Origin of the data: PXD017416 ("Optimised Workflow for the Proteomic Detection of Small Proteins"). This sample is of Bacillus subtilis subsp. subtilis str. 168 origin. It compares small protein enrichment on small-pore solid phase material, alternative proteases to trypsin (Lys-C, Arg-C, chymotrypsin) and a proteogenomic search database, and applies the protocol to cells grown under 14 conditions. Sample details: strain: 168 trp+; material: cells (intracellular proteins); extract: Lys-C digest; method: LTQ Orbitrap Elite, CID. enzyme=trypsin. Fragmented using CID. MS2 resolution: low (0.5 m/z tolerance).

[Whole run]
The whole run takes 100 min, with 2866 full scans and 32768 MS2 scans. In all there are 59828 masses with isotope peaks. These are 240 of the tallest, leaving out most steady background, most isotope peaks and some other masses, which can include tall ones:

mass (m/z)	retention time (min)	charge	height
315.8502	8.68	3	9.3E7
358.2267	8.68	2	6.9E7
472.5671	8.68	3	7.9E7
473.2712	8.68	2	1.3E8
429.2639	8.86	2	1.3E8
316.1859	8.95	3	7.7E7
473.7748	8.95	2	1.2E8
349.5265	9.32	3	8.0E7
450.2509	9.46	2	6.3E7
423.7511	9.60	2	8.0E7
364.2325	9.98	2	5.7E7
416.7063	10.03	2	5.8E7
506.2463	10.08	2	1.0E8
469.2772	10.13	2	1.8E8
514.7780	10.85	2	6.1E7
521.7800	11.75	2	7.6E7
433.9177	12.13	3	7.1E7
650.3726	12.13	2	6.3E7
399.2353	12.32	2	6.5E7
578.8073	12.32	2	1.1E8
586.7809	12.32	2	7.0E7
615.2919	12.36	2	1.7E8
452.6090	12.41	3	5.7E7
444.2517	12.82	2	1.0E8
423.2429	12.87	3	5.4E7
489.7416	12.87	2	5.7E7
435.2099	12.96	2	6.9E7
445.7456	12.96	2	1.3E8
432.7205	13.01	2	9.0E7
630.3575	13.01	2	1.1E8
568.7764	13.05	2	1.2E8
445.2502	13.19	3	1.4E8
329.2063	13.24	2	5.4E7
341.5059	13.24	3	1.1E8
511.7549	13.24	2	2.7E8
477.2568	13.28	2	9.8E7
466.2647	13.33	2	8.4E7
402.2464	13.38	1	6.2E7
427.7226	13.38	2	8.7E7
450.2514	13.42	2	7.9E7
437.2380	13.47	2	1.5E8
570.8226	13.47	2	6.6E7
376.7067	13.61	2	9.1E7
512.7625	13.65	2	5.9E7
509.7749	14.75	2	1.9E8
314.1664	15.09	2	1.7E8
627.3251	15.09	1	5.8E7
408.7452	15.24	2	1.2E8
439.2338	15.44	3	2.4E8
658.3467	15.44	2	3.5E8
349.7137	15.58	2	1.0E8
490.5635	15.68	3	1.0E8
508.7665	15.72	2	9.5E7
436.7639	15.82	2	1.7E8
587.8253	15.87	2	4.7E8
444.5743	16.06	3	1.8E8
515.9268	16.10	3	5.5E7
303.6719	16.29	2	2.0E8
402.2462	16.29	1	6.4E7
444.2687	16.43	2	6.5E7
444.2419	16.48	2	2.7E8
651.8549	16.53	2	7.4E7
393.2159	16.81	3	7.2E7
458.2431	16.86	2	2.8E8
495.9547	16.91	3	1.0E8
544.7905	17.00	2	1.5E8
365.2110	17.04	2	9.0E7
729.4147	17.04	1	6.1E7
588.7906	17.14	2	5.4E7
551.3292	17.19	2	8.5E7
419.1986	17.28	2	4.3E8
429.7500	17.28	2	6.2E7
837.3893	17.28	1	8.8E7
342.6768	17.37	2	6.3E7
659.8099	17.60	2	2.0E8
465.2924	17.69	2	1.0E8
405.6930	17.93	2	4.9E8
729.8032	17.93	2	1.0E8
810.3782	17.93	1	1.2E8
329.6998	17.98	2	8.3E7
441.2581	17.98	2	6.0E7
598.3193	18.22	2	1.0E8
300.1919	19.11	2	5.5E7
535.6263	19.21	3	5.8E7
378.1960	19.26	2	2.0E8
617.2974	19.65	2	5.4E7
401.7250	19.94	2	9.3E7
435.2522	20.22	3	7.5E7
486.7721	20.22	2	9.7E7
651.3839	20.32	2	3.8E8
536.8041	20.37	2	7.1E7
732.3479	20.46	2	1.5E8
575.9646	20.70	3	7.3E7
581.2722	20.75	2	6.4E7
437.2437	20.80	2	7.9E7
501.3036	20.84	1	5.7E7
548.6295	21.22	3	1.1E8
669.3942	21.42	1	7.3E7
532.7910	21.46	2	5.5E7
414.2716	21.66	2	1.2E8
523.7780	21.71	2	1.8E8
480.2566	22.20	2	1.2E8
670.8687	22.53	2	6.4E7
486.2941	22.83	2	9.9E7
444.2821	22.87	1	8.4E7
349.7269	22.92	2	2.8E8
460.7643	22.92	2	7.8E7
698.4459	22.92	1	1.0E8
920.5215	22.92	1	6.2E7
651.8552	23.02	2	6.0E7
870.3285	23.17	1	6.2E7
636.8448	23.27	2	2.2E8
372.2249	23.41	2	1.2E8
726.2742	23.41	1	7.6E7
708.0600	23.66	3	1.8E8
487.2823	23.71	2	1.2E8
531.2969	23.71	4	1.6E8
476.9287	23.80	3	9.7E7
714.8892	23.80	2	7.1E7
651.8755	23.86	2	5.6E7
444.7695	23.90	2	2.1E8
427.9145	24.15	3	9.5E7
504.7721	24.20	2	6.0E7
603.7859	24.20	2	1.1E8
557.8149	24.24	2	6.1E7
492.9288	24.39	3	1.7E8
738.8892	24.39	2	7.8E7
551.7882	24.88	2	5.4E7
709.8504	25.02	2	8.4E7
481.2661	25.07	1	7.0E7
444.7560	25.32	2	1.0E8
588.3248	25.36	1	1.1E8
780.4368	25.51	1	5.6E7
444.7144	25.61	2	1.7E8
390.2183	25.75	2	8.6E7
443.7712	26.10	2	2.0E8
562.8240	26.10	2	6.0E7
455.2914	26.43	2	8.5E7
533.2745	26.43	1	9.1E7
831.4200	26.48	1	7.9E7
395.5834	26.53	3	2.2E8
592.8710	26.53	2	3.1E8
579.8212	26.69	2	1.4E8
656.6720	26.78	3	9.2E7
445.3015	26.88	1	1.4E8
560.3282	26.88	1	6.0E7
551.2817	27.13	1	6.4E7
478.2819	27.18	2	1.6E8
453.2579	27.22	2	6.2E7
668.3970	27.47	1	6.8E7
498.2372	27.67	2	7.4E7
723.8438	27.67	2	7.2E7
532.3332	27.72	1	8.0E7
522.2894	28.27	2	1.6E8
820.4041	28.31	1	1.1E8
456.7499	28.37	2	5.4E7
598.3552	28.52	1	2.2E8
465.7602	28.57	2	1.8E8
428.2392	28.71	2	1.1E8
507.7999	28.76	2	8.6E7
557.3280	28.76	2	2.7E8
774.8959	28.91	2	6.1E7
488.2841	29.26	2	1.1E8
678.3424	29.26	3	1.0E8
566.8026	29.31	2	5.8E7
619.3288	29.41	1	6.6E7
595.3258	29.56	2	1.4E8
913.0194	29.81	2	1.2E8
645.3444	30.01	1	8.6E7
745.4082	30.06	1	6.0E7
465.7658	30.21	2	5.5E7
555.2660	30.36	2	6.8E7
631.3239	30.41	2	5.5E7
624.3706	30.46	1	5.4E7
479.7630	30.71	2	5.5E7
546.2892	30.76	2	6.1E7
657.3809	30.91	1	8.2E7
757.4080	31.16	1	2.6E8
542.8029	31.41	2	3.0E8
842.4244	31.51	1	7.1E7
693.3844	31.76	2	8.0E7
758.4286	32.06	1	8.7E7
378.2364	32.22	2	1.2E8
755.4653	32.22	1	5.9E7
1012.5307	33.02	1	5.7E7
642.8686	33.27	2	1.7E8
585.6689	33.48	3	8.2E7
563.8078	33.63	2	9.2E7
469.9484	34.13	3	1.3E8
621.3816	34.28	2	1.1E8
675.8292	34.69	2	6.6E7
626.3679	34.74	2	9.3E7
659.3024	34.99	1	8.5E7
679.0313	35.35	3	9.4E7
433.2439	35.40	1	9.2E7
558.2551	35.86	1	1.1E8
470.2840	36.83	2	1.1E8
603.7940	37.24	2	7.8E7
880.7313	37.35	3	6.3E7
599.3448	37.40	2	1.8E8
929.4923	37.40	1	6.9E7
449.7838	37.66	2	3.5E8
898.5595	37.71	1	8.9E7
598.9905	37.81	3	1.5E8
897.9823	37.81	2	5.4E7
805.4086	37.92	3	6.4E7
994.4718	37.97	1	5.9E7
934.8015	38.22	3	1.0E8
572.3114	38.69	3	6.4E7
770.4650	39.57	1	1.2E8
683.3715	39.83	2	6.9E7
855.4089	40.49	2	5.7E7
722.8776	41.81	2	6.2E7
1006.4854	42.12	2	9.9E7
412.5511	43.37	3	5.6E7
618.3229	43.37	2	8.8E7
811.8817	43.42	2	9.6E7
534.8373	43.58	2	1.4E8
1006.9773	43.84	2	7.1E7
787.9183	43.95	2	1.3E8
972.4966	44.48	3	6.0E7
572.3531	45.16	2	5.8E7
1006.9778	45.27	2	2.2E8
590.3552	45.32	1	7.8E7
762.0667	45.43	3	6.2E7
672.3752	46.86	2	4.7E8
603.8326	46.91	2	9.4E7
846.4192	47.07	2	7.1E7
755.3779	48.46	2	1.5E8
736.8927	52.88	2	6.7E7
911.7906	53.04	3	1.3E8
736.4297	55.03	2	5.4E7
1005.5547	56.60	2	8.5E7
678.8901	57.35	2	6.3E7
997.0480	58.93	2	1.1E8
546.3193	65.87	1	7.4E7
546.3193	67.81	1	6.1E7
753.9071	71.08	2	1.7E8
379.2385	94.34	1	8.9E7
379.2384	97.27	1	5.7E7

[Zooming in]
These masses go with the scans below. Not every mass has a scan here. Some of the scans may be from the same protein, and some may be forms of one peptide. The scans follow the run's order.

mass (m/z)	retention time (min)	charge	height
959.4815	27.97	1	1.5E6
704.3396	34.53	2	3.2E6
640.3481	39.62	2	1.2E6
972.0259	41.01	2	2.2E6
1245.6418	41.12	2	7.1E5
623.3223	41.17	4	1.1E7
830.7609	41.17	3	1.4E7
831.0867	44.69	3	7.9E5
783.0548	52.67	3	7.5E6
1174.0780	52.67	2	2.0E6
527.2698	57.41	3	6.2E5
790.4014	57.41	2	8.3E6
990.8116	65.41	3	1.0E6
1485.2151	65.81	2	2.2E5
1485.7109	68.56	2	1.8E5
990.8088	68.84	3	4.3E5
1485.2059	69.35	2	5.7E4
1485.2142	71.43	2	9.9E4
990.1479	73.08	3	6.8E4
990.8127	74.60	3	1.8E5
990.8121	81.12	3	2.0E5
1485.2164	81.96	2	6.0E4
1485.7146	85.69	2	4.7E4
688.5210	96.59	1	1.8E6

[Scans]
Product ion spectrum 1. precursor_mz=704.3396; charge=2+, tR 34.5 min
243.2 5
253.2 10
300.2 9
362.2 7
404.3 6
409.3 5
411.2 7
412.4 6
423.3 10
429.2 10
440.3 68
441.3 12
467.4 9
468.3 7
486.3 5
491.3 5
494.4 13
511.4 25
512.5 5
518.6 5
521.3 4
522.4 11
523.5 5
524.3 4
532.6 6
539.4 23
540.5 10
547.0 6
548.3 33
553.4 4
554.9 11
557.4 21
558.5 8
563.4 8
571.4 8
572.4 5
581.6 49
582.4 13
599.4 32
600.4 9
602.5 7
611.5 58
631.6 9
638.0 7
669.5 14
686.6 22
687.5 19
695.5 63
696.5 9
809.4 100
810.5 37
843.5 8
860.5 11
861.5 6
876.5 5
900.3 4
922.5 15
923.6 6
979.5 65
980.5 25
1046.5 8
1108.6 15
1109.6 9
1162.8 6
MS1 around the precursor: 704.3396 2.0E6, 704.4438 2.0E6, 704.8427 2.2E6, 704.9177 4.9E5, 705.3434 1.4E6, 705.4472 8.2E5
Matched peaks: nothing assigned
Leading candidate: unidentified

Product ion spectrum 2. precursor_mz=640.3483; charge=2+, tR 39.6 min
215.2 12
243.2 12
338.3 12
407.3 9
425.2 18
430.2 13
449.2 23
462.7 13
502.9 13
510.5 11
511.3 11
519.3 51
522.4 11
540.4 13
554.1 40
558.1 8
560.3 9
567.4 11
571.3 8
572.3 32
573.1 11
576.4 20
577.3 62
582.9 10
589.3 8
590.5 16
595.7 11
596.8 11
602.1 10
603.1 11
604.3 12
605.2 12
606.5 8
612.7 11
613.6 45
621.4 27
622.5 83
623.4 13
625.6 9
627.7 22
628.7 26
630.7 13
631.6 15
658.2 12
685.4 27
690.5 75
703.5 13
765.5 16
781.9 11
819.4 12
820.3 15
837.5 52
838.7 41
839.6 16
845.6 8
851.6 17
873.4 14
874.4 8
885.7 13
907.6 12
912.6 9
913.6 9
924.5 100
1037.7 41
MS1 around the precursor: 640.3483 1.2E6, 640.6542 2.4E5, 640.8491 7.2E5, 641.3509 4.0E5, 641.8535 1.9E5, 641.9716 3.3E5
Matched peaks: y4 at 449.2; y5 +Q at 577.3; y6 +I at 690.5; y7 +F at 837.5; y8 +S at 924.5; y8^2+ at 462.7; y9 +I at 1037.7; y9^2+ at 519.3; b2 +EI at 243.2; b5 +ISF at 590.5; b6 +I at 703.5; y5-NH3 at 560.3; b3-H2O at 338.3; b4-H2O at 425.2; b5-H2O at 572.3; b6-H2O at 685.4; a2 at 215.2; precursor-H2O^2+ at 631.6
Leading candidate: EIISFIQNSTK
Confidence in the match: 99%

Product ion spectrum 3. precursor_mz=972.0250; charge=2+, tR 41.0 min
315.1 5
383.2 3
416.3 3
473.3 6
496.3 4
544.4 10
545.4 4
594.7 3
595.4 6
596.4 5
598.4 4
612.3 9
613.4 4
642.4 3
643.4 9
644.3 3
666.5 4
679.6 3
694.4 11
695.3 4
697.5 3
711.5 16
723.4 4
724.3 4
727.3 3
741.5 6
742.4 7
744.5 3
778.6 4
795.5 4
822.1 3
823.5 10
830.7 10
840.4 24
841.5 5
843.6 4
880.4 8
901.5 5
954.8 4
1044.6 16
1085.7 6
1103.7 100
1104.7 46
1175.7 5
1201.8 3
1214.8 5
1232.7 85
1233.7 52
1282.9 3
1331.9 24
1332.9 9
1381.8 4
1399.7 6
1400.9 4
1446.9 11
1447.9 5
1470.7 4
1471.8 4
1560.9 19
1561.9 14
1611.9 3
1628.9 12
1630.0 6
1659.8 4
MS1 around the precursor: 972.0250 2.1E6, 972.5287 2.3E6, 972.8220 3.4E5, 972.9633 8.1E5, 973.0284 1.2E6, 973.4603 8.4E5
Matched peaks: y3 +PAK at 315.1; y4 +T at 416.3; y5 +G at 473.3; y6 +A at 544.4; y7 +V at 643.4; y8 +V at 742.4; y9 +T at 843.6; y11 +PY at 1103.7; y12 +E at 1232.7; y13 +V at 1331.9; y13^2+ at 666.5; y14 +D at 1446.9; y15 +N at 1560.9; y16 +V at 1659.8; y16^2+ at 830.7; y17^2+ +V at 880.4; b4 at 383.2; b6 +ND at 612.3; b7 +V at 711.5; b8 +E at 840.4; b13 at 1399.7; b14 +A at 1470.7; b16 +GT at 1628.9; y11-H2O at 1085.7; y12-H2O at 1214.8; b6-NH3 at 595.4; b7-NH3 at 694.4; b8-NH3 at 823.5; b13-H2O at 1381.8; b16-NH3 at 1611.9; y6 13C at 545.4; b6 13C at 613.4; y7 13C at 644.3; b7-NH3 13C at 695.3; b8 13C at 841.5; y11 13C at 1104.7; y12 13C at 1233.7; y13 13C at 1332.9; b13 13C at 1400.9; y14 13C at 1447.9; b14 13C at 1471.8; y15 13C at 1561.9; b16 13C at 1630.0
Leading candidate: AIVVNDVEPYTVVAGTPAK
Confidence in the match: 99%

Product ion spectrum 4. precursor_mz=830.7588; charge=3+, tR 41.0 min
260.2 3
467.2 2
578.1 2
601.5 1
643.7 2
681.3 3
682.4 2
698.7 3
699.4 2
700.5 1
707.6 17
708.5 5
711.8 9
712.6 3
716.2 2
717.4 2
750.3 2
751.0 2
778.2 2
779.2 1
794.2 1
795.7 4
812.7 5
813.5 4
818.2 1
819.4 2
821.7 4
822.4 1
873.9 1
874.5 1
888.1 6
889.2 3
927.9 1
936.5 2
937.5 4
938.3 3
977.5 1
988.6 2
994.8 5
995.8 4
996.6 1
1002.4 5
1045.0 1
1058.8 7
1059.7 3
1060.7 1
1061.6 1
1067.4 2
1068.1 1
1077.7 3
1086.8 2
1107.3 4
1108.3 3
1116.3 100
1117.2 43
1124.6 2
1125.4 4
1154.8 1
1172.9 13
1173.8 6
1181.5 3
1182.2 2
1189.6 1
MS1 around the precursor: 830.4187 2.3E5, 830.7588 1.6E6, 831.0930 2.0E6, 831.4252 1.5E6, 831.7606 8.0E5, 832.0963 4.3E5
Matched peaks: y2 +LK at 260.2; y12^2+ at 707.6; y18^2+ at 1067.4; y18^3+ at 711.8; b9 at 1077.7; b15^2+ at 888.1; b19^2+ at 1116.3; b20^2+ +L at 1172.9
Leading candidate: IEDYVVENDRRNSAIPMLDLK
Confidence in the match: 99%

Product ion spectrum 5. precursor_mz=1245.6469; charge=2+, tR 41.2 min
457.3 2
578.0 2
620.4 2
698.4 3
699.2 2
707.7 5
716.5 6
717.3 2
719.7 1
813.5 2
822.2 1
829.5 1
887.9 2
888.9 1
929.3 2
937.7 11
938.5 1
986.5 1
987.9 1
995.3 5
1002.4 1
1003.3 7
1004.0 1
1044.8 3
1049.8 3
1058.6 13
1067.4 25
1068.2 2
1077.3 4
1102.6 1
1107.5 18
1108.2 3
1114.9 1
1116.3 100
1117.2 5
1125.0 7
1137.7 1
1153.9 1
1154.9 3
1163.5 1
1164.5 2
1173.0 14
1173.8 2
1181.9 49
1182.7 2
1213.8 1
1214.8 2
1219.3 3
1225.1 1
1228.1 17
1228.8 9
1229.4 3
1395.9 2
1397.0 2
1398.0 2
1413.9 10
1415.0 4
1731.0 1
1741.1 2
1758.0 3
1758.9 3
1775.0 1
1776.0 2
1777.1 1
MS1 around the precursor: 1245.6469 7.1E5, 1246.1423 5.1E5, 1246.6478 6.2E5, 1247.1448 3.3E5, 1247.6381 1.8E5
The same neutral mass as scan 4, at another charge and at about the same time. The peaks in common include that scan's b9, b19^2+, b20^2+, y12^2+ and y18^2+.
Matched peaks: y6 at 716.5; y12 at 1413.9; y12^2+ at 707.7; y18^2+ at 1067.4; b9 at 1077.3; b19^2+ at 1116.3; b20^2+ +L at 1173.0; y12-H2O at 1395.9; b15-NH3 at 1758.0; b19-H2O^2+ or b19-NH3^2+ at 1107.5; y6 13C at 717.3; y12-H2O 13C at 1397.0; y12 13C at 1415.0; b15-NH3 13C at 1758.9
Leading candidate: IEDYVVENDRRNSAIPMLDLK
Confidence in the match: 90%

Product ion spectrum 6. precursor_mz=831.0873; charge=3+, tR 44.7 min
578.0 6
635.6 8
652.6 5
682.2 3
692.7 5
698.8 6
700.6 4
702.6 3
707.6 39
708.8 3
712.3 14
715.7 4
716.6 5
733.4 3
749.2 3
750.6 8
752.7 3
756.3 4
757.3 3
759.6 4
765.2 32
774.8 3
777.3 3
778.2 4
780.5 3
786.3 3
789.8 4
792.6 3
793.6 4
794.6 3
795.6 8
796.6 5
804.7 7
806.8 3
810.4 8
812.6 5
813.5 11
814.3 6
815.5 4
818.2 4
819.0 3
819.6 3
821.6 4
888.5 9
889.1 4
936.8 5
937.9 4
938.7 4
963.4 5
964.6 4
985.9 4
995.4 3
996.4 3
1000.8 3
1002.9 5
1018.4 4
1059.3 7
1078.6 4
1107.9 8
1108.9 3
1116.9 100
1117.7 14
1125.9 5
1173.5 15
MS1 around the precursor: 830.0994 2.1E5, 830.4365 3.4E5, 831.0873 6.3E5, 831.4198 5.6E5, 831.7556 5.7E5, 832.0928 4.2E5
Relative to scan 4, the neutral mass is about 0.99 Da heavier. Recurring here: that scan's b15^2+, y12^2+ and y18^3+.
Matched peaks: y12^2+ at 707.6; y13^2+ +D at 765.2; y18^3+ at 712.3; b8 at 963.4; b15^2+ at 888.5; b19^2+ at 1116.9; b20^2+ +L at 1173.5; y14-H2O^2+ at 813.5
Leading candidate: IEDYVVEN(deam)DRRNSAIPMLDLK
Confidence in the match: 75%
Alternative assignments: IEDYVVENDRRN(deam)SAIPMLDLK, 15%

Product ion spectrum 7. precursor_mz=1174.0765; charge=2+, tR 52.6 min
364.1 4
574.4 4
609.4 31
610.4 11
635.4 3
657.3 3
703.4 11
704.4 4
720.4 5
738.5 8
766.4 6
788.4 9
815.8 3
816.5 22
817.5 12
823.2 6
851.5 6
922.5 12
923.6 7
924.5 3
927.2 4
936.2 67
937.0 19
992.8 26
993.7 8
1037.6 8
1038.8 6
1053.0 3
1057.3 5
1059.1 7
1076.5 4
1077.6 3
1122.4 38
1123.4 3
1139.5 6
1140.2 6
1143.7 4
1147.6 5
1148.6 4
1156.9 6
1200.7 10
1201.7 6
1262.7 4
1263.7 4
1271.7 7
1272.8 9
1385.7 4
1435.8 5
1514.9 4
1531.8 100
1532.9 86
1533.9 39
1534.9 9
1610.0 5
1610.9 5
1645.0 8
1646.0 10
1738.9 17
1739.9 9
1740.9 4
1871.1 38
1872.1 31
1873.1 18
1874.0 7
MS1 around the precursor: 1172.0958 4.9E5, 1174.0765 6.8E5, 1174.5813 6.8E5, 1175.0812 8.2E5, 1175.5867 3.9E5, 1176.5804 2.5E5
Matched peaks: y5 at 609.4; y6 +E at 738.5; y7 +L at 851.5; y8 +A at 922.5; y9 +D at 1037.6; y10 +Y at 1200.7; y11 +A at 1271.7; y13 +PY at 1531.8; y13^2+ at 766.4; y14 +L at 1645.0; y14^2+ at 823.2; y16 +PE at 1871.1; y16^2+ at 936.2; y17^2+ +L at 992.8; y18^2+ +E at 1057.3; b3 +AYE at 364.1; b5 +LP at 574.4; b6 +E at 703.4; b7 +L at 816.5; b9 +PY at 1076.5; b10 +A at 1147.6; b14 at 1610.0; b15 +E at 1738.9; y6-H2O at 720.4; y13-NH3 at 1514.9; a7 at 788.4; y5 13C at 610.4; b6 13C at 704.4; b7 13C at 817.5; y8 13C at 923.6; y9 13C at 1038.8; b9 13C at 1077.6; b10 13C at 1148.6; y10 13C at 1201.7; y13 13C at 1532.9; b14 13C at 1610.9; y14 13C at 1646.0; b15 13C at 1739.9; y16 13C at 1872.1
Leading candidate: AYELPELPYAYDALEPHIDK
Confidence in the match: 99%

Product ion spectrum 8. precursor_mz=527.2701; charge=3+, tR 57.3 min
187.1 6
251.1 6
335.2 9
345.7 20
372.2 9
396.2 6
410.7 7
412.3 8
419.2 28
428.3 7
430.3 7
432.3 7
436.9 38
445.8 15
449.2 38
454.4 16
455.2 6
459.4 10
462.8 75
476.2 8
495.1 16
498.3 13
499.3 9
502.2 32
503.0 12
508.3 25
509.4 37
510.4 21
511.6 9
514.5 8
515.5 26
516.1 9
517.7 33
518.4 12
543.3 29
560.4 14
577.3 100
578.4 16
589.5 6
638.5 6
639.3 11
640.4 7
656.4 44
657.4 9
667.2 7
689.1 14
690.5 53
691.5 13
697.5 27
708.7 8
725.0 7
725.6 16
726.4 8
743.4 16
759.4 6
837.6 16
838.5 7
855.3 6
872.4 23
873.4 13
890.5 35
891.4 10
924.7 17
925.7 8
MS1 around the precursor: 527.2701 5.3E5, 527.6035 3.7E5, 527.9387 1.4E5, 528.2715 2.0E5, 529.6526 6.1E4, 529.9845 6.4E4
Against scan 2, this peptide measures about 300.11 Da heavier. Recurring here: that scan's y4, y5, y6, y7, y8 and y8^2+. Moved by the same mass: that scan's b2 to 543.3 (b5 here), b5 to 890.5 (b8 here).
Matched peaks: y3 +STK at 335.2; y4 +N at 449.2; y5 +Q at 577.3; y6 +I at 690.5; y6^2+ at 345.7; y7 +F at 837.6; y7^2+ at 419.2; y8 +S at 924.7; y8^2+ at 462.8; y12^2+ at 697.5; b2 +DA at 187.1; b4 +NE at 430.3; b5 +I at 543.3; b6 +I at 656.4; b7 +S at 743.4; b7^2+ at 372.2; b8 +F at 890.5; b8^2+ at 445.8; b9^2+ +I at 502.2; y4-NH3 at 432.3; b4-H2O at 412.3; b6-H2O at 638.5; b6-NH3 at 639.3; b8-H2O at 872.4; b8-H2O^2+ at 436.9; y5 13C at 578.4; b6 13C at 657.4; y6 13C at 691.5; y7 13C at 838.5; b8-H2O 13C at 873.4; b8 13C at 891.4; y8 13C at 925.7
Leading candidate: DANEIISFIQNSTK
Confidence in the match: 99%

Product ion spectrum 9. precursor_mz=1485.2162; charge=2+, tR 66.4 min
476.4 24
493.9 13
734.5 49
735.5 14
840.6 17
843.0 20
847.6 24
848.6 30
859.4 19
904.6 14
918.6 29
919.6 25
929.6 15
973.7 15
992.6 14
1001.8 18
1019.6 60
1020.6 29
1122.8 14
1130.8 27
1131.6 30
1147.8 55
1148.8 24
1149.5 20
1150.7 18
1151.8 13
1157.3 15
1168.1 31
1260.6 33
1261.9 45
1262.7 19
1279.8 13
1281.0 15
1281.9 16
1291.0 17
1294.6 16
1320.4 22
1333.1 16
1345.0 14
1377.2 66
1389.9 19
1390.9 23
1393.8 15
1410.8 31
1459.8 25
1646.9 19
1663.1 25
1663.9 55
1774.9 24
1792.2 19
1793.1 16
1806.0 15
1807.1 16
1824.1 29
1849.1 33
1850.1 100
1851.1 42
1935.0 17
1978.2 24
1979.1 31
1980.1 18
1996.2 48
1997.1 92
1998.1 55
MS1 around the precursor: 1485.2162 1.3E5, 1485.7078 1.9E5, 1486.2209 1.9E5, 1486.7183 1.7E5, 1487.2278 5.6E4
Matched peaks: y4 at 476.4; y6 +EE at 734.5; y7 +I at 847.6; y8 +A at 918.6; y9 +T at 1019.6; y11 +IQ(deam) at 1261.9; y12 +E at 1390.9; y14 +WS at 1663.9; y16 +GE at 1850.1; y17 +F at 1997.1; b10 at 973.7; y13-H2O at 1459.8; y14-NH3 at 1646.9; y15-H2O at 1774.9; y6 13C at 735.5; y9 13C at 1020.6; y11 13C at 1262.7; y16 13C at 1851.1; y17 13C at 1998.1
Leading candidate: AFINGNTGVVFGEWSEIQ(deam)TAIEENQSK
Confidence in the match: 45%
Alternative assignments: AFINGNTGVVFGEWSEIQTAIEENQSK isolated at M+1, 20%; AFIN(deam)GNTGVVFGEWSEIQTAIEENQSK, 5%; another sequence or form, 30%

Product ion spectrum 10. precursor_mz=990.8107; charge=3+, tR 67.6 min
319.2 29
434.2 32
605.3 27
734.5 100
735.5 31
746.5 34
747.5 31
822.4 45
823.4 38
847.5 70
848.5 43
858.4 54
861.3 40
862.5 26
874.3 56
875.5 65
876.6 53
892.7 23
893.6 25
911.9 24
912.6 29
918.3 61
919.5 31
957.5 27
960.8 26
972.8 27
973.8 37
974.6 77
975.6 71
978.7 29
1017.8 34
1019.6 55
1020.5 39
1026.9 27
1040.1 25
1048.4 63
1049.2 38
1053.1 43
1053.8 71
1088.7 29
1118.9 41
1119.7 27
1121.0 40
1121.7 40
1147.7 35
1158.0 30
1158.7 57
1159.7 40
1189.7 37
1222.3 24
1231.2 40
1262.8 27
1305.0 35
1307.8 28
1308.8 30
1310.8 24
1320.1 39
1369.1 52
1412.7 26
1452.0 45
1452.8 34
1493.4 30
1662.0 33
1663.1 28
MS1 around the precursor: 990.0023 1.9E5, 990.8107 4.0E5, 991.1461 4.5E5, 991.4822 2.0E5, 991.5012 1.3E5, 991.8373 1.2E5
Matched peaks: y5 at 605.3; y6 +E at 734.5; y7 +I at 847.5; y9 +TA at 1019.6; y10 +Q at 1147.7; y18^2+ at 1048.4; y24^2+ at 1320.1; b9 at 875.5; b10 +V at 974.6; b11 +F at 1121.7; b13 +GE at 1307.8; b17^2+ at 911.9; b19^2+ +QT at 1026.9; b21^2+ +AI at 1118.9; b24^2+ +EEN at 1305.0; b25^2+ +Q at 1369.1; y19-H2O^2+ at 1088.7; y24-H2O^2+ at 1310.8; b9-NH3 at 858.4; b10-NH3 at 957.5; b20-H2O^2+ at 1053.1; y6 13C at 735.5; y7 13C at 848.5; y9 13C at 1020.5
Leading candidate: AFIN(deam)GNTGVVFGEWSEIQTAIEENQSK isolated at M+1
Confidence in the match: 75%
Alternative assignments: AFIN(deam)GNTGVVFGEWSEIQ(deam)TAIEENQSK, 5%; another sequence or form, 20%

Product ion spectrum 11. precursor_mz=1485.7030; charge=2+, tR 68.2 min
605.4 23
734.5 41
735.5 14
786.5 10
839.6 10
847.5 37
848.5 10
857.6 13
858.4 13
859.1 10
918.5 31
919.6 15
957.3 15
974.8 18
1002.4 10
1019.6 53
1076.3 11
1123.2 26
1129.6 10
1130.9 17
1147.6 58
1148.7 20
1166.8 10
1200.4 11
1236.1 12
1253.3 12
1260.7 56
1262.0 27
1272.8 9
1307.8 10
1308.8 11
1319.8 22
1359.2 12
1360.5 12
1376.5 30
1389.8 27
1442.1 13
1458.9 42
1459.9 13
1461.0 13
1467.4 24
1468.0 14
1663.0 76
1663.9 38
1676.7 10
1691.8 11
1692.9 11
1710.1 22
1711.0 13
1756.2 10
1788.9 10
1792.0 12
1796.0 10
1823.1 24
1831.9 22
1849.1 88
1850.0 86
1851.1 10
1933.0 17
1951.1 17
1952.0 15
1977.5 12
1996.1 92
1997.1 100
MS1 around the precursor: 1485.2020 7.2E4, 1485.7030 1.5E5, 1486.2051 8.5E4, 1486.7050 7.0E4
Matched peaks: y5 at 605.4; y6 +E at 734.5; y7 +I at 847.5; y8 +A at 918.5; y9 +T at 1019.6; y10 +Q at 1147.6; y11 +I at 1260.7; y12 +E at 1389.8; y14 +WS at 1663.0; y15 +E at 1792.0; y16 +G at 1849.1; y17 +F at 1996.1; y24^2+ at 1319.8; y25^2+ +I at 1376.5; b10 at 974.8; b13 +FGE at 1307.8; b16 +WSE at 1710.1; b17 +I at 1823.1; b18 +Q at 1951.1; y10-H2O at 1129.6; y16-NH3 at 1831.9; b9-H2O at 857.6; b16-H2O at 1691.8; b18-H2O at 1933.0; y6 13C at 735.5; y7 13C at 848.5; y8 13C at 919.6; y10 13C at 1148.7; y14 13C at 1663.9; b16 13C at 1711.0; y16 13C at 1850.0; b18 13C at 1952.0; y17 13C at 1997.1
Leading candidate: AFIN(deam)GNTGVVFGEWSEIQTAIEENQSK isolated at M+1
Confidence in the match: 90%

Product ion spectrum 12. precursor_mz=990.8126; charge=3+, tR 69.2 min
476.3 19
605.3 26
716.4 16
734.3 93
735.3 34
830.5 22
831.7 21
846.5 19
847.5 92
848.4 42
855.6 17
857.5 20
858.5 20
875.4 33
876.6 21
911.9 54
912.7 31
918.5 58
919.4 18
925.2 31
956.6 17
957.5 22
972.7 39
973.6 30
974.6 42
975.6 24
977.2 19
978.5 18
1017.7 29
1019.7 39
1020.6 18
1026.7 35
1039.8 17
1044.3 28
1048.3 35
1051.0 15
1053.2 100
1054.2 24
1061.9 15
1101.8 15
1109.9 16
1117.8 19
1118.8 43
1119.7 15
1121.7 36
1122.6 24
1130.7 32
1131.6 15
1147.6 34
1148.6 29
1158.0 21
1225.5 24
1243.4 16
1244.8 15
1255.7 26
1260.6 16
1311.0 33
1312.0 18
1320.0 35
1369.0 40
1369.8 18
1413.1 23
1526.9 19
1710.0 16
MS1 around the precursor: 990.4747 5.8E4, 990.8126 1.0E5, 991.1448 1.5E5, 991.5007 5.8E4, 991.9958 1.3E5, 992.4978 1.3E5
Matched peaks: y4 at 476.3; y5 +E at 605.3; y6 +E at 734.3; y7 +I at 847.5; y8 +A at 918.5; y9 +T at 1019.7; y10 +Q at 1147.6; y11 +I at 1260.6; y16^2+ at 925.2; y18^2+ +VF at 1048.3; y24^2+ at 1320.0; b9 at 875.4; b10 +V at 974.6; b11 +F at 1121.7; b16 at 1710.0; b16^2+ at 855.6; b17^2+ +I at 911.9; b19^2+ +QT at 1026.7; b20^2+ +A at 1061.9; b21^2+ +I at 1118.8; b25^2+ at 1369.0; y6-H2O at 716.4; y7-NH3 at 830.5; b9-H2O at 857.5; b10-H2O at 956.6; b10-NH3 at 957.5; b16-H2O^2+ at 846.5; b19-H2O^2+ at 1017.7; b20-H2O^2+ at 1053.2; b21-H2O^2+ at 1109.9; y6 13C at 735.3; y7 13C at 848.4; b9 13C at 876.6; y8 13C at 919.4; b10 13C at 975.6; y9 13C at 1020.6; b11 13C at 1122.6; y10 13C at 1148.6
Leading candidate: AFIN(deam)GNTGVVFGEWSEIQTAIEENQSK isolated at M+1
Confidence in the match: 90%

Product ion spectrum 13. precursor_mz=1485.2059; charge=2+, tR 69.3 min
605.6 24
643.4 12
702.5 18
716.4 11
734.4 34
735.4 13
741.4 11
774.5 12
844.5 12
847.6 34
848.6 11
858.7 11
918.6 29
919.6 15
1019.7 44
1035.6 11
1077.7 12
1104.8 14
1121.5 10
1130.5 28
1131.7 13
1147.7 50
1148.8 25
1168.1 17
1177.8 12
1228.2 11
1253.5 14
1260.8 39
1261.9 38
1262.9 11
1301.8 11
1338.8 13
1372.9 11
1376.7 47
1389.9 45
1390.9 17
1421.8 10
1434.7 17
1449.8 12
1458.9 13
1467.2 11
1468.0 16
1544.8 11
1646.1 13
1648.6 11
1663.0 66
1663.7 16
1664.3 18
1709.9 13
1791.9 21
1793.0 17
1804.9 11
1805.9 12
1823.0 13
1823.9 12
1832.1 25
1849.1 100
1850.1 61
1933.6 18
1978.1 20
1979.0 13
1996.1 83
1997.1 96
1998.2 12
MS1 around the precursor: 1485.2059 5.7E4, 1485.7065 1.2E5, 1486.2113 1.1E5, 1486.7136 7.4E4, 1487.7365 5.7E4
Matched peaks: y5 at 605.6; y6 +E at 734.4; y7 +I at 847.6; y8 +A at 918.6; y9 +T at 1019.7; y10 +Q at 1147.7; y11 +I at 1260.8; y12 +E at 1389.9; y14 +WS at 1663.0; y15 +E at 1791.9; y16 +G at 1849.1; y17 +F at 1996.1; b16 at 1709.9; b17 +I at 1823.0; y6-H2O at 716.4; y12-NH3 at 1372.9; y13-H2O at 1458.9; b7-NH3 at 702.5; b9-NH3 at 858.7; b11-NH3 at 1104.8; y6 13C at 735.4; y7 13C at 848.6; y8 13C at 919.6; y10 13C at 1148.8; y11 13C at 1261.9; y12 13C at 1390.9; y15 13C at 1793.0; b17 13C at 1823.9; y16 13C at 1850.1; y17 13C at 1997.1
Leading candidate: AFIN(deam)GNTGVVFGEWSEIQTAIEENQSK
Confidence in the match: 75%
Alternative assignments: AFINGN(deam)TGVVFGEWSEIQTAIEENQSK, 10%

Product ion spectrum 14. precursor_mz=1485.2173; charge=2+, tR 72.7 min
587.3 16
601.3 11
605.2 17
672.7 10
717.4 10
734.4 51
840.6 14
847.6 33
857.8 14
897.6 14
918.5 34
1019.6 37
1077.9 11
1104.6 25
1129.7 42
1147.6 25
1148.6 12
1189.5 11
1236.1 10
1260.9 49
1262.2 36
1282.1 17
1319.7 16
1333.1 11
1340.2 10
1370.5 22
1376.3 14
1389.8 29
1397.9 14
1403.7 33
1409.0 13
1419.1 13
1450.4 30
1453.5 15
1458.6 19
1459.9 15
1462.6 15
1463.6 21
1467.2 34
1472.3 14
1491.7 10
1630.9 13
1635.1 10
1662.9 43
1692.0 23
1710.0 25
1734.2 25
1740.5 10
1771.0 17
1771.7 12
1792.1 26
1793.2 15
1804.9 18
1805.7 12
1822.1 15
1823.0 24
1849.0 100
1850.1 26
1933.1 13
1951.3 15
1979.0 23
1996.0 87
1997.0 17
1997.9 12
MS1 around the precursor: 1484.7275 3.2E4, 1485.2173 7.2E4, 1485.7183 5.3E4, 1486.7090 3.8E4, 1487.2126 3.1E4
Matched peaks: y5 at 605.2; y6 +E at 734.4; y7 +I at 847.6; y8 +A at 918.5; y9 +T at 1019.6; y10 +Q at 1147.6; y11 +I at 1260.9; y12 +E at 1389.8; y14 +WS at 1662.9; y15 +E at 1792.1; y16 +G at 1849.0; y17 +F at 1996.0; y24^2+ at 1319.7; y25^2+ +I at 1376.3; b16 at 1710.0; b17 +I at 1823.0; y6-NH3 at 717.4; y10-H2O at 1129.7; y13-NH3 at 1459.9; y17-NH3 at 1979.0; b6-NH3 at 601.3; b11-NH3 at 1104.6; b16-H2O at 1692.0; b17-H2O at 1804.9; b18-H2O at 1933.1; y10 13C at 1148.6; y15 13C at 1793.2; y16 13C at 1850.1; y17 13C at 1997.0
Leading candidate: AFIN(deam)GNTGVVFGEWSEIQTAIEENQSK
Confidence in the match: 90%
Alternative assignments: AFINGN(deam)TGVVFGEWSEIQTAIEENQSK, 5%

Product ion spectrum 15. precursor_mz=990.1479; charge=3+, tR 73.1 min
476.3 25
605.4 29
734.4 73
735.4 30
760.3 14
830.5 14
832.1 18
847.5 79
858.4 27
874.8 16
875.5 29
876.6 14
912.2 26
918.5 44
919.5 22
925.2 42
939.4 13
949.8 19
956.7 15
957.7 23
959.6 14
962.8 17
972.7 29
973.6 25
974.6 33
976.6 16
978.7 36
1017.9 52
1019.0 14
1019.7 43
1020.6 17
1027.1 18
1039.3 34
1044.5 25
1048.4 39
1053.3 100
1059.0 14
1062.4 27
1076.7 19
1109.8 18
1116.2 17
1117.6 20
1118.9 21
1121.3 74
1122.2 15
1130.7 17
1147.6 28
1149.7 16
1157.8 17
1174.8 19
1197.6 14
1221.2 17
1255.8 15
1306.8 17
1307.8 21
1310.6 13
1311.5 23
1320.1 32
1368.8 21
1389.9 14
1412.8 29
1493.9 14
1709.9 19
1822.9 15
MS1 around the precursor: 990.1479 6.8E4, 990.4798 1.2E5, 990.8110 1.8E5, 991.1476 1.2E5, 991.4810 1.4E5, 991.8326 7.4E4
Compared with scan 14, the neutral mass is about 1.00 Da lighter. Recurring here: scan 14's y5, y6, y7, y8, y9, y10 and y12.
Matched peaks: y4 at 476.3; y5 +E at 605.4; y6 +E at 734.4; y7 +I at 847.5; y8 +A at 918.5; y9 +T at 1019.7; y10 +Q at 1147.6; y12 +EI at 1389.9; y14^2+ +WS at 832.1; y16^2+ +GE at 925.2; y18^2+ +VF at 1048.4; b13 at 1306.8; y7-NH3 at 830.5; y10-NH3 at 1130.7; y18-H2O^2+ at 1039.3; a12 at 1149.7; y6 13C at 735.4; y8 13C at 919.5; y9 13C at 1020.6
Leading candidate: AFINGNTGVVFGEWSEIQTAIEENQSK
Confidence in the match: 90%

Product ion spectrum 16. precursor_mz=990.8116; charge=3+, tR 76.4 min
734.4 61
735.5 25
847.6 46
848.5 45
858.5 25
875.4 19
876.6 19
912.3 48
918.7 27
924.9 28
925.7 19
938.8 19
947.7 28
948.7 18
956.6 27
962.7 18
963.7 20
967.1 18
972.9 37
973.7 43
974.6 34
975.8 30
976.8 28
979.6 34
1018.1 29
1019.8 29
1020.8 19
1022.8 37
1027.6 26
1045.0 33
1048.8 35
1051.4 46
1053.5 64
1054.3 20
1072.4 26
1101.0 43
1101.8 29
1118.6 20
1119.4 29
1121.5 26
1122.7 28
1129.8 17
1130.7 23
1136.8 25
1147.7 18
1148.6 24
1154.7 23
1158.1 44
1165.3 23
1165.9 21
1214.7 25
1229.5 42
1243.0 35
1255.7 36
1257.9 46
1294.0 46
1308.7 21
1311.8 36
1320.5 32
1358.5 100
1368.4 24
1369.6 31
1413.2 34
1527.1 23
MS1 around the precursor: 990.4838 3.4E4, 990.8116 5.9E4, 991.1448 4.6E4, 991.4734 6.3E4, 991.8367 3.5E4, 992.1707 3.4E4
Matched peaks: y6 at 734.4; y7 +I at 847.6; y8 +A at 918.7; y10 +QT at 1147.7; y16^2+ at 924.9; b9 at 875.4; b11 +VF at 1121.5; b17^2+ at 912.3; b21^2+ at 1118.6; y10-NH3 at 1130.7; b9-NH3 at 858.5; b10-H2O at 956.6; b18-H2O^2+ at 967.1; y6 13C at 735.5
Leading candidate: AFIN(deam)GNTGVVFGEWSEIQTAIEENQSK isolated at M+1
Confidence in the match: 90%

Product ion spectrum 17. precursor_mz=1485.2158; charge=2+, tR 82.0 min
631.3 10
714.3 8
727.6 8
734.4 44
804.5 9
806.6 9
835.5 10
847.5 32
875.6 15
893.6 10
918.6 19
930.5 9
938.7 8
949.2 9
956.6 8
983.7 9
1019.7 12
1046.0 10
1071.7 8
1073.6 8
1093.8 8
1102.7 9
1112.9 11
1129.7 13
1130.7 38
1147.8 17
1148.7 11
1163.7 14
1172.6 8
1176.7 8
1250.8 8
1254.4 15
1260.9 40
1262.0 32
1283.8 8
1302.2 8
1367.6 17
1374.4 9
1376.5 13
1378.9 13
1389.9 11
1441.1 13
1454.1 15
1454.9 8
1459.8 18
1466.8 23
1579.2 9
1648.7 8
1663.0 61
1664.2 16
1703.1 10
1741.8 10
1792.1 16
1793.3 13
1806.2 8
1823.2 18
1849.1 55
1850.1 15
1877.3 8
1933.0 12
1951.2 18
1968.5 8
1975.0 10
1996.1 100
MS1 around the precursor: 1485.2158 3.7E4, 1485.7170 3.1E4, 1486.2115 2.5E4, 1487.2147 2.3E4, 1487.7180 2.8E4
The same precursor as scan 14, but 9 min later. Recurring here: scan 14's y10, y11, y12, y14, y15, y16, y17 and y25^2+.
Matched peaks: y6 at 734.4; y7 +I at 847.5; y8 +A at 918.6; y9 +T at 1019.7; y10 +Q at 1147.8; y11 +I at 1260.9; y12 +E at 1389.9; y14 +WS at 1663.0; y15 +E at 1792.1; y16 +G at 1849.1; y17 +F at 1996.1; y21^2+ at 1176.7; y25^2+ at 1376.5; b9 at 875.6; b18 at 1951.2; y10-H2O at 1129.7; y10-NH3 at 1130.7; y13-NH3 at 1459.8; y26-H2O^2+ at 1441.1; b10-H2O at 956.6; b17-NH3 at 1806.2; a11 at 1093.8; y10 13C at 1148.7; y11 13C at 1262.0; y15 13C at 1793.3; y16 13C at 1850.1
Leading candidate: AFIN(deam)GNTGVVFGEWSEIQTAIEENQSK
Confidence in the match: 90%
Alternative assignments: AFINGN(deam)TGVVFGEWSEIQTAIEENQSK, 5%

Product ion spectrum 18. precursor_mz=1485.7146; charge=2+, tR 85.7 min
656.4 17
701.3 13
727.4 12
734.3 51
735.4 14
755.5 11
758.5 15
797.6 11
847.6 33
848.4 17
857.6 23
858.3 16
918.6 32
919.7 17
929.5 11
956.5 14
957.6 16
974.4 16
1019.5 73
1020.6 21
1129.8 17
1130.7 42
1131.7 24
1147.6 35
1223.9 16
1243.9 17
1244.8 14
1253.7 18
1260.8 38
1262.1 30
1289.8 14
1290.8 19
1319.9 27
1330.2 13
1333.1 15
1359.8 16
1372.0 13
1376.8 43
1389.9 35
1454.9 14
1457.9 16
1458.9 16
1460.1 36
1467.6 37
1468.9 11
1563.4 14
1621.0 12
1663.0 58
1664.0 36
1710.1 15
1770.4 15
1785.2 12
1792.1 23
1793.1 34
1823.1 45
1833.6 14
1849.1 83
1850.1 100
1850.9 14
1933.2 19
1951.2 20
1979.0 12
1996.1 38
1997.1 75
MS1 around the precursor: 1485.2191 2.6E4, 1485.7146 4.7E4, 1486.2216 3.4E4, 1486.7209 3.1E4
Matched peaks: y6 at 734.3; y7 +I at 847.6; y8 +A at 918.6; y9 +T at 1019.5; y10 +Q at 1147.6; y11 +I at 1260.8; y12 +E at 1389.9; y14 +WS at 1663.0; y15 +E at 1792.1; y16 +G at 1849.1; y17 +F at 1996.1; y23^2+ at 1262.1; y24^2+ +N(deam) at 1319.9; b10 at 974.4; b16 at 1710.1; b17 +I at 1823.1; b18 +Q at 1951.2; y13-H2O at 1458.9; y17-NH3 at 1979.0; b7-H2O at 701.3; b8-H2O at 758.5; b9-H2O at 857.6; b10-H2O at 956.5; b10-NH3 at 957.6; b13-H2O at 1289.8; b13-NH3 at 1290.8; y6 13C at 735.4; y7 13C at 848.4; y8 13C at 919.7; y9 13C at 1020.6; y14 13C at 1664.0; y16 13C at 1850.1
Leading candidate: AFIN(deam)GNTGVVFGEWSEIQTAIEENQSK isolated at M+1
Confidence in the match: 90%

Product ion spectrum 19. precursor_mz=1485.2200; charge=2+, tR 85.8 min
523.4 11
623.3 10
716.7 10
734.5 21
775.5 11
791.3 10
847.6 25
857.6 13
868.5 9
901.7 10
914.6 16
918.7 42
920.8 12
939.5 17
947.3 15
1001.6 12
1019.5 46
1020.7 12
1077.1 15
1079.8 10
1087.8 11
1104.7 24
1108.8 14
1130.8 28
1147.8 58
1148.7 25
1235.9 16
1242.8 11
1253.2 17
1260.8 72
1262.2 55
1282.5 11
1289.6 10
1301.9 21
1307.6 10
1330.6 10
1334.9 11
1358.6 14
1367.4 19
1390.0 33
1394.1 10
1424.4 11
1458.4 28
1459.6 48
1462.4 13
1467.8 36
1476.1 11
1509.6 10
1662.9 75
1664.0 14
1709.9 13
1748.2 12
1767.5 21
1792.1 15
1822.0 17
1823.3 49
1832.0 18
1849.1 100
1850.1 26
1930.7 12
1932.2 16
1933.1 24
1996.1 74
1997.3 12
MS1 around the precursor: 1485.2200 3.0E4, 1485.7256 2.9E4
Same precursor as scan 14, but 13 min later. Recurring here: scan 14's y9, y10, y11, y12, y14, y15, y16 and y17.
Matched peaks: y6 at 734.5; y7 +I at 847.6; y8 +A at 918.7; y9 +T at 1019.5; y10 +Q at 1147.8; y11 +I at 1260.8; y12 +E at 1390.0; y14 +WS at 1662.9; y15 +E at 1792.1; y16 +G at 1849.1; y17 +F at 1996.1; y23^2+ at 1262.2; b16 at 1709.9; y8-NH3 at 901.7; y10-NH3 at 1130.8; y11-H2O at 1242.8; y16-NH3 at 1832.0; y25-H2O^2+ at 1367.4; b9-H2O at 857.6; b11-NH3 at 1104.7; b18-H2O at 1933.1; y10 13C at 1148.7; y14 13C at 1664.0; y16 13C at 1850.1; y17 13C at 1997.3
Leading candidate: AFIN(deam)GNTGVVFGEWSEIQTAIEENQSK
Confidence in the match: 70%
Alternative assignments: AFINGN(deam)TGVVFGEWSEIQTAIEENQSK, 10%; AFINGNTGVVFGEWSEIQTAIEENQSK isolated at M+1, 10%

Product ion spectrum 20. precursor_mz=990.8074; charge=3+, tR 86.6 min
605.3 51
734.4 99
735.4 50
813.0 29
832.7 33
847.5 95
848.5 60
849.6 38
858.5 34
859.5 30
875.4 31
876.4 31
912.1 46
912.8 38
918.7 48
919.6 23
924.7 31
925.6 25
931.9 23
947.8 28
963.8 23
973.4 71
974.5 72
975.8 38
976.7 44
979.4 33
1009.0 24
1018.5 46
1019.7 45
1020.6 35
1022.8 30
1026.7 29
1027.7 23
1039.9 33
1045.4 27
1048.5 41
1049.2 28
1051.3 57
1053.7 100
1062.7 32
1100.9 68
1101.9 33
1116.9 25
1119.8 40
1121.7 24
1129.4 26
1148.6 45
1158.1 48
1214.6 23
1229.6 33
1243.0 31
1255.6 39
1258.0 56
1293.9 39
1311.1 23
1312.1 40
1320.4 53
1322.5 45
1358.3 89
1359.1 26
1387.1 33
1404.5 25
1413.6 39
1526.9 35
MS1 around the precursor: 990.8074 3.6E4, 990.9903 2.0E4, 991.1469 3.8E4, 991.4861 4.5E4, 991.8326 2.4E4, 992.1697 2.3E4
Matched peaks: y5 at 605.3; y6 +E at 734.4; y7 +I at 847.5; y8 +A at 918.7; y10 +Q(deam)T at 1148.6; y14^2+ at 832.7; y18^2+ at 1048.5; y24^2+ at 1320.4; b9 at 875.4; b10 +V at 974.5; b11 +F at 1121.7; b17^2+ at 912.1; b18^2+ +Q(deam) at 976.7; b20^2+ +TA at 1062.7; y24-H2O^2+ at 1311.1; y6 13C at 735.4; y7 13C at 848.5; y8 13C at 919.6
Leading candidate: AFIN(deam)GNTGVVFGEWSEIQ(deam)TAIEENQSK
Confidence in the match: 50%
Alternative assignments: AFIN(deam)GNTGVVFGEWSEIQTAIEEN(deam)QSK, 10%; AFINGN(deam)TGVVFGEWSEIQ(deam)TAIEENQSK, 10%; AFIN(deam)GNTGVVFGEWSEIQTAIEENQ(deam)SK, 5%; another sequence or form, 25%

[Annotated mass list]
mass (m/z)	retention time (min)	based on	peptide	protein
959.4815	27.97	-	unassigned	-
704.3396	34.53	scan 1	unassigned	-
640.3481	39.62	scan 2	EIISFIQNSTK	dapH
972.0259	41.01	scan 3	AIVVNDVEPYTVVAGTPAK	dapH
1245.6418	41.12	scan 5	IEDYVVENDRRNSAIPMLDLK	dapH
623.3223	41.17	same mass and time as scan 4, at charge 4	IEDYVVENDRRNSAIPMLDLK	dapH
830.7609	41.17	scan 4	IEDYVVENDRRNSAIPMLDLK	dapH
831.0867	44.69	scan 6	IEDYVVEN(deam)DRRNSAIPMLDLK (site uncertain)	dapH
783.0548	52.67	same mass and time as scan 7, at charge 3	AYELPELPYAYDALEPHIDK	sodA
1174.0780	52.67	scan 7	AYELPELPYAYDALEPHIDK	sodA
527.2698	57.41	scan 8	DANEIISFIQNSTK	dapH
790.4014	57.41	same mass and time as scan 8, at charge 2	DANEIISFIQNSTK	dapH
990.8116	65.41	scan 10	AFIN(deam)GNTGVVFGEWSEIQTAIEENQSK isolated at M+1 (uncertain)	dapH
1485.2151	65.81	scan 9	AFINGNTGVVFGEWSEIQ(deam)TAIEENQSK (only a guess)	dapH, if the peptide is right
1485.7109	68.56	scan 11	AFIN(deam)GNTGVVFGEWSEIQTAIEENQSK isolated at M+1	dapH
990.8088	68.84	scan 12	AFIN(deam)GNTGVVFGEWSEIQTAIEENQSK isolated at M+1	dapH
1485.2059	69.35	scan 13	AFIN(deam)GNTGVVFGEWSEIQTAIEENQSK (site uncertain)	dapH
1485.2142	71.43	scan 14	AFIN(deam)GNTGVVFGEWSEIQTAIEENQSK (site uncertain)	dapH
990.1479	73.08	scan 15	AFINGNTGVVFGEWSEIQTAIEENQSK	dapH
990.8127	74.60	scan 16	AFIN(deam)GNTGVVFGEWSEIQTAIEENQSK isolated at M+1	dapH
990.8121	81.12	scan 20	AFIN(deam)GNTGVVFGEWSEIQ(deam)TAIEENQSK (only a guess)	dapH, if the peptide is right
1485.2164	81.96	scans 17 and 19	AFIN(deam)GNTGVVFGEWSEIQTAIEENQSK (site uncertain)	dapH
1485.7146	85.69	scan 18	AFIN(deam)GNTGVVFGEWSEIQTAIEENQSK isolated at M+1	dapH
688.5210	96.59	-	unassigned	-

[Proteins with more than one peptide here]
- Scans 2, 3, 4, 5, 6, 8, 10, 11, 12, 13, 14, 15, 16, 17, 18 and 19: 5 peptides of 2,3,4,5-tetrahydropyridine-2,6-dicarboxylate N-acetyltransferase (dapH, O34981). These scans cover residues 5-18, 41-88 and 196-214 of its 236 residues. Scans 9 and 20 may belong here too.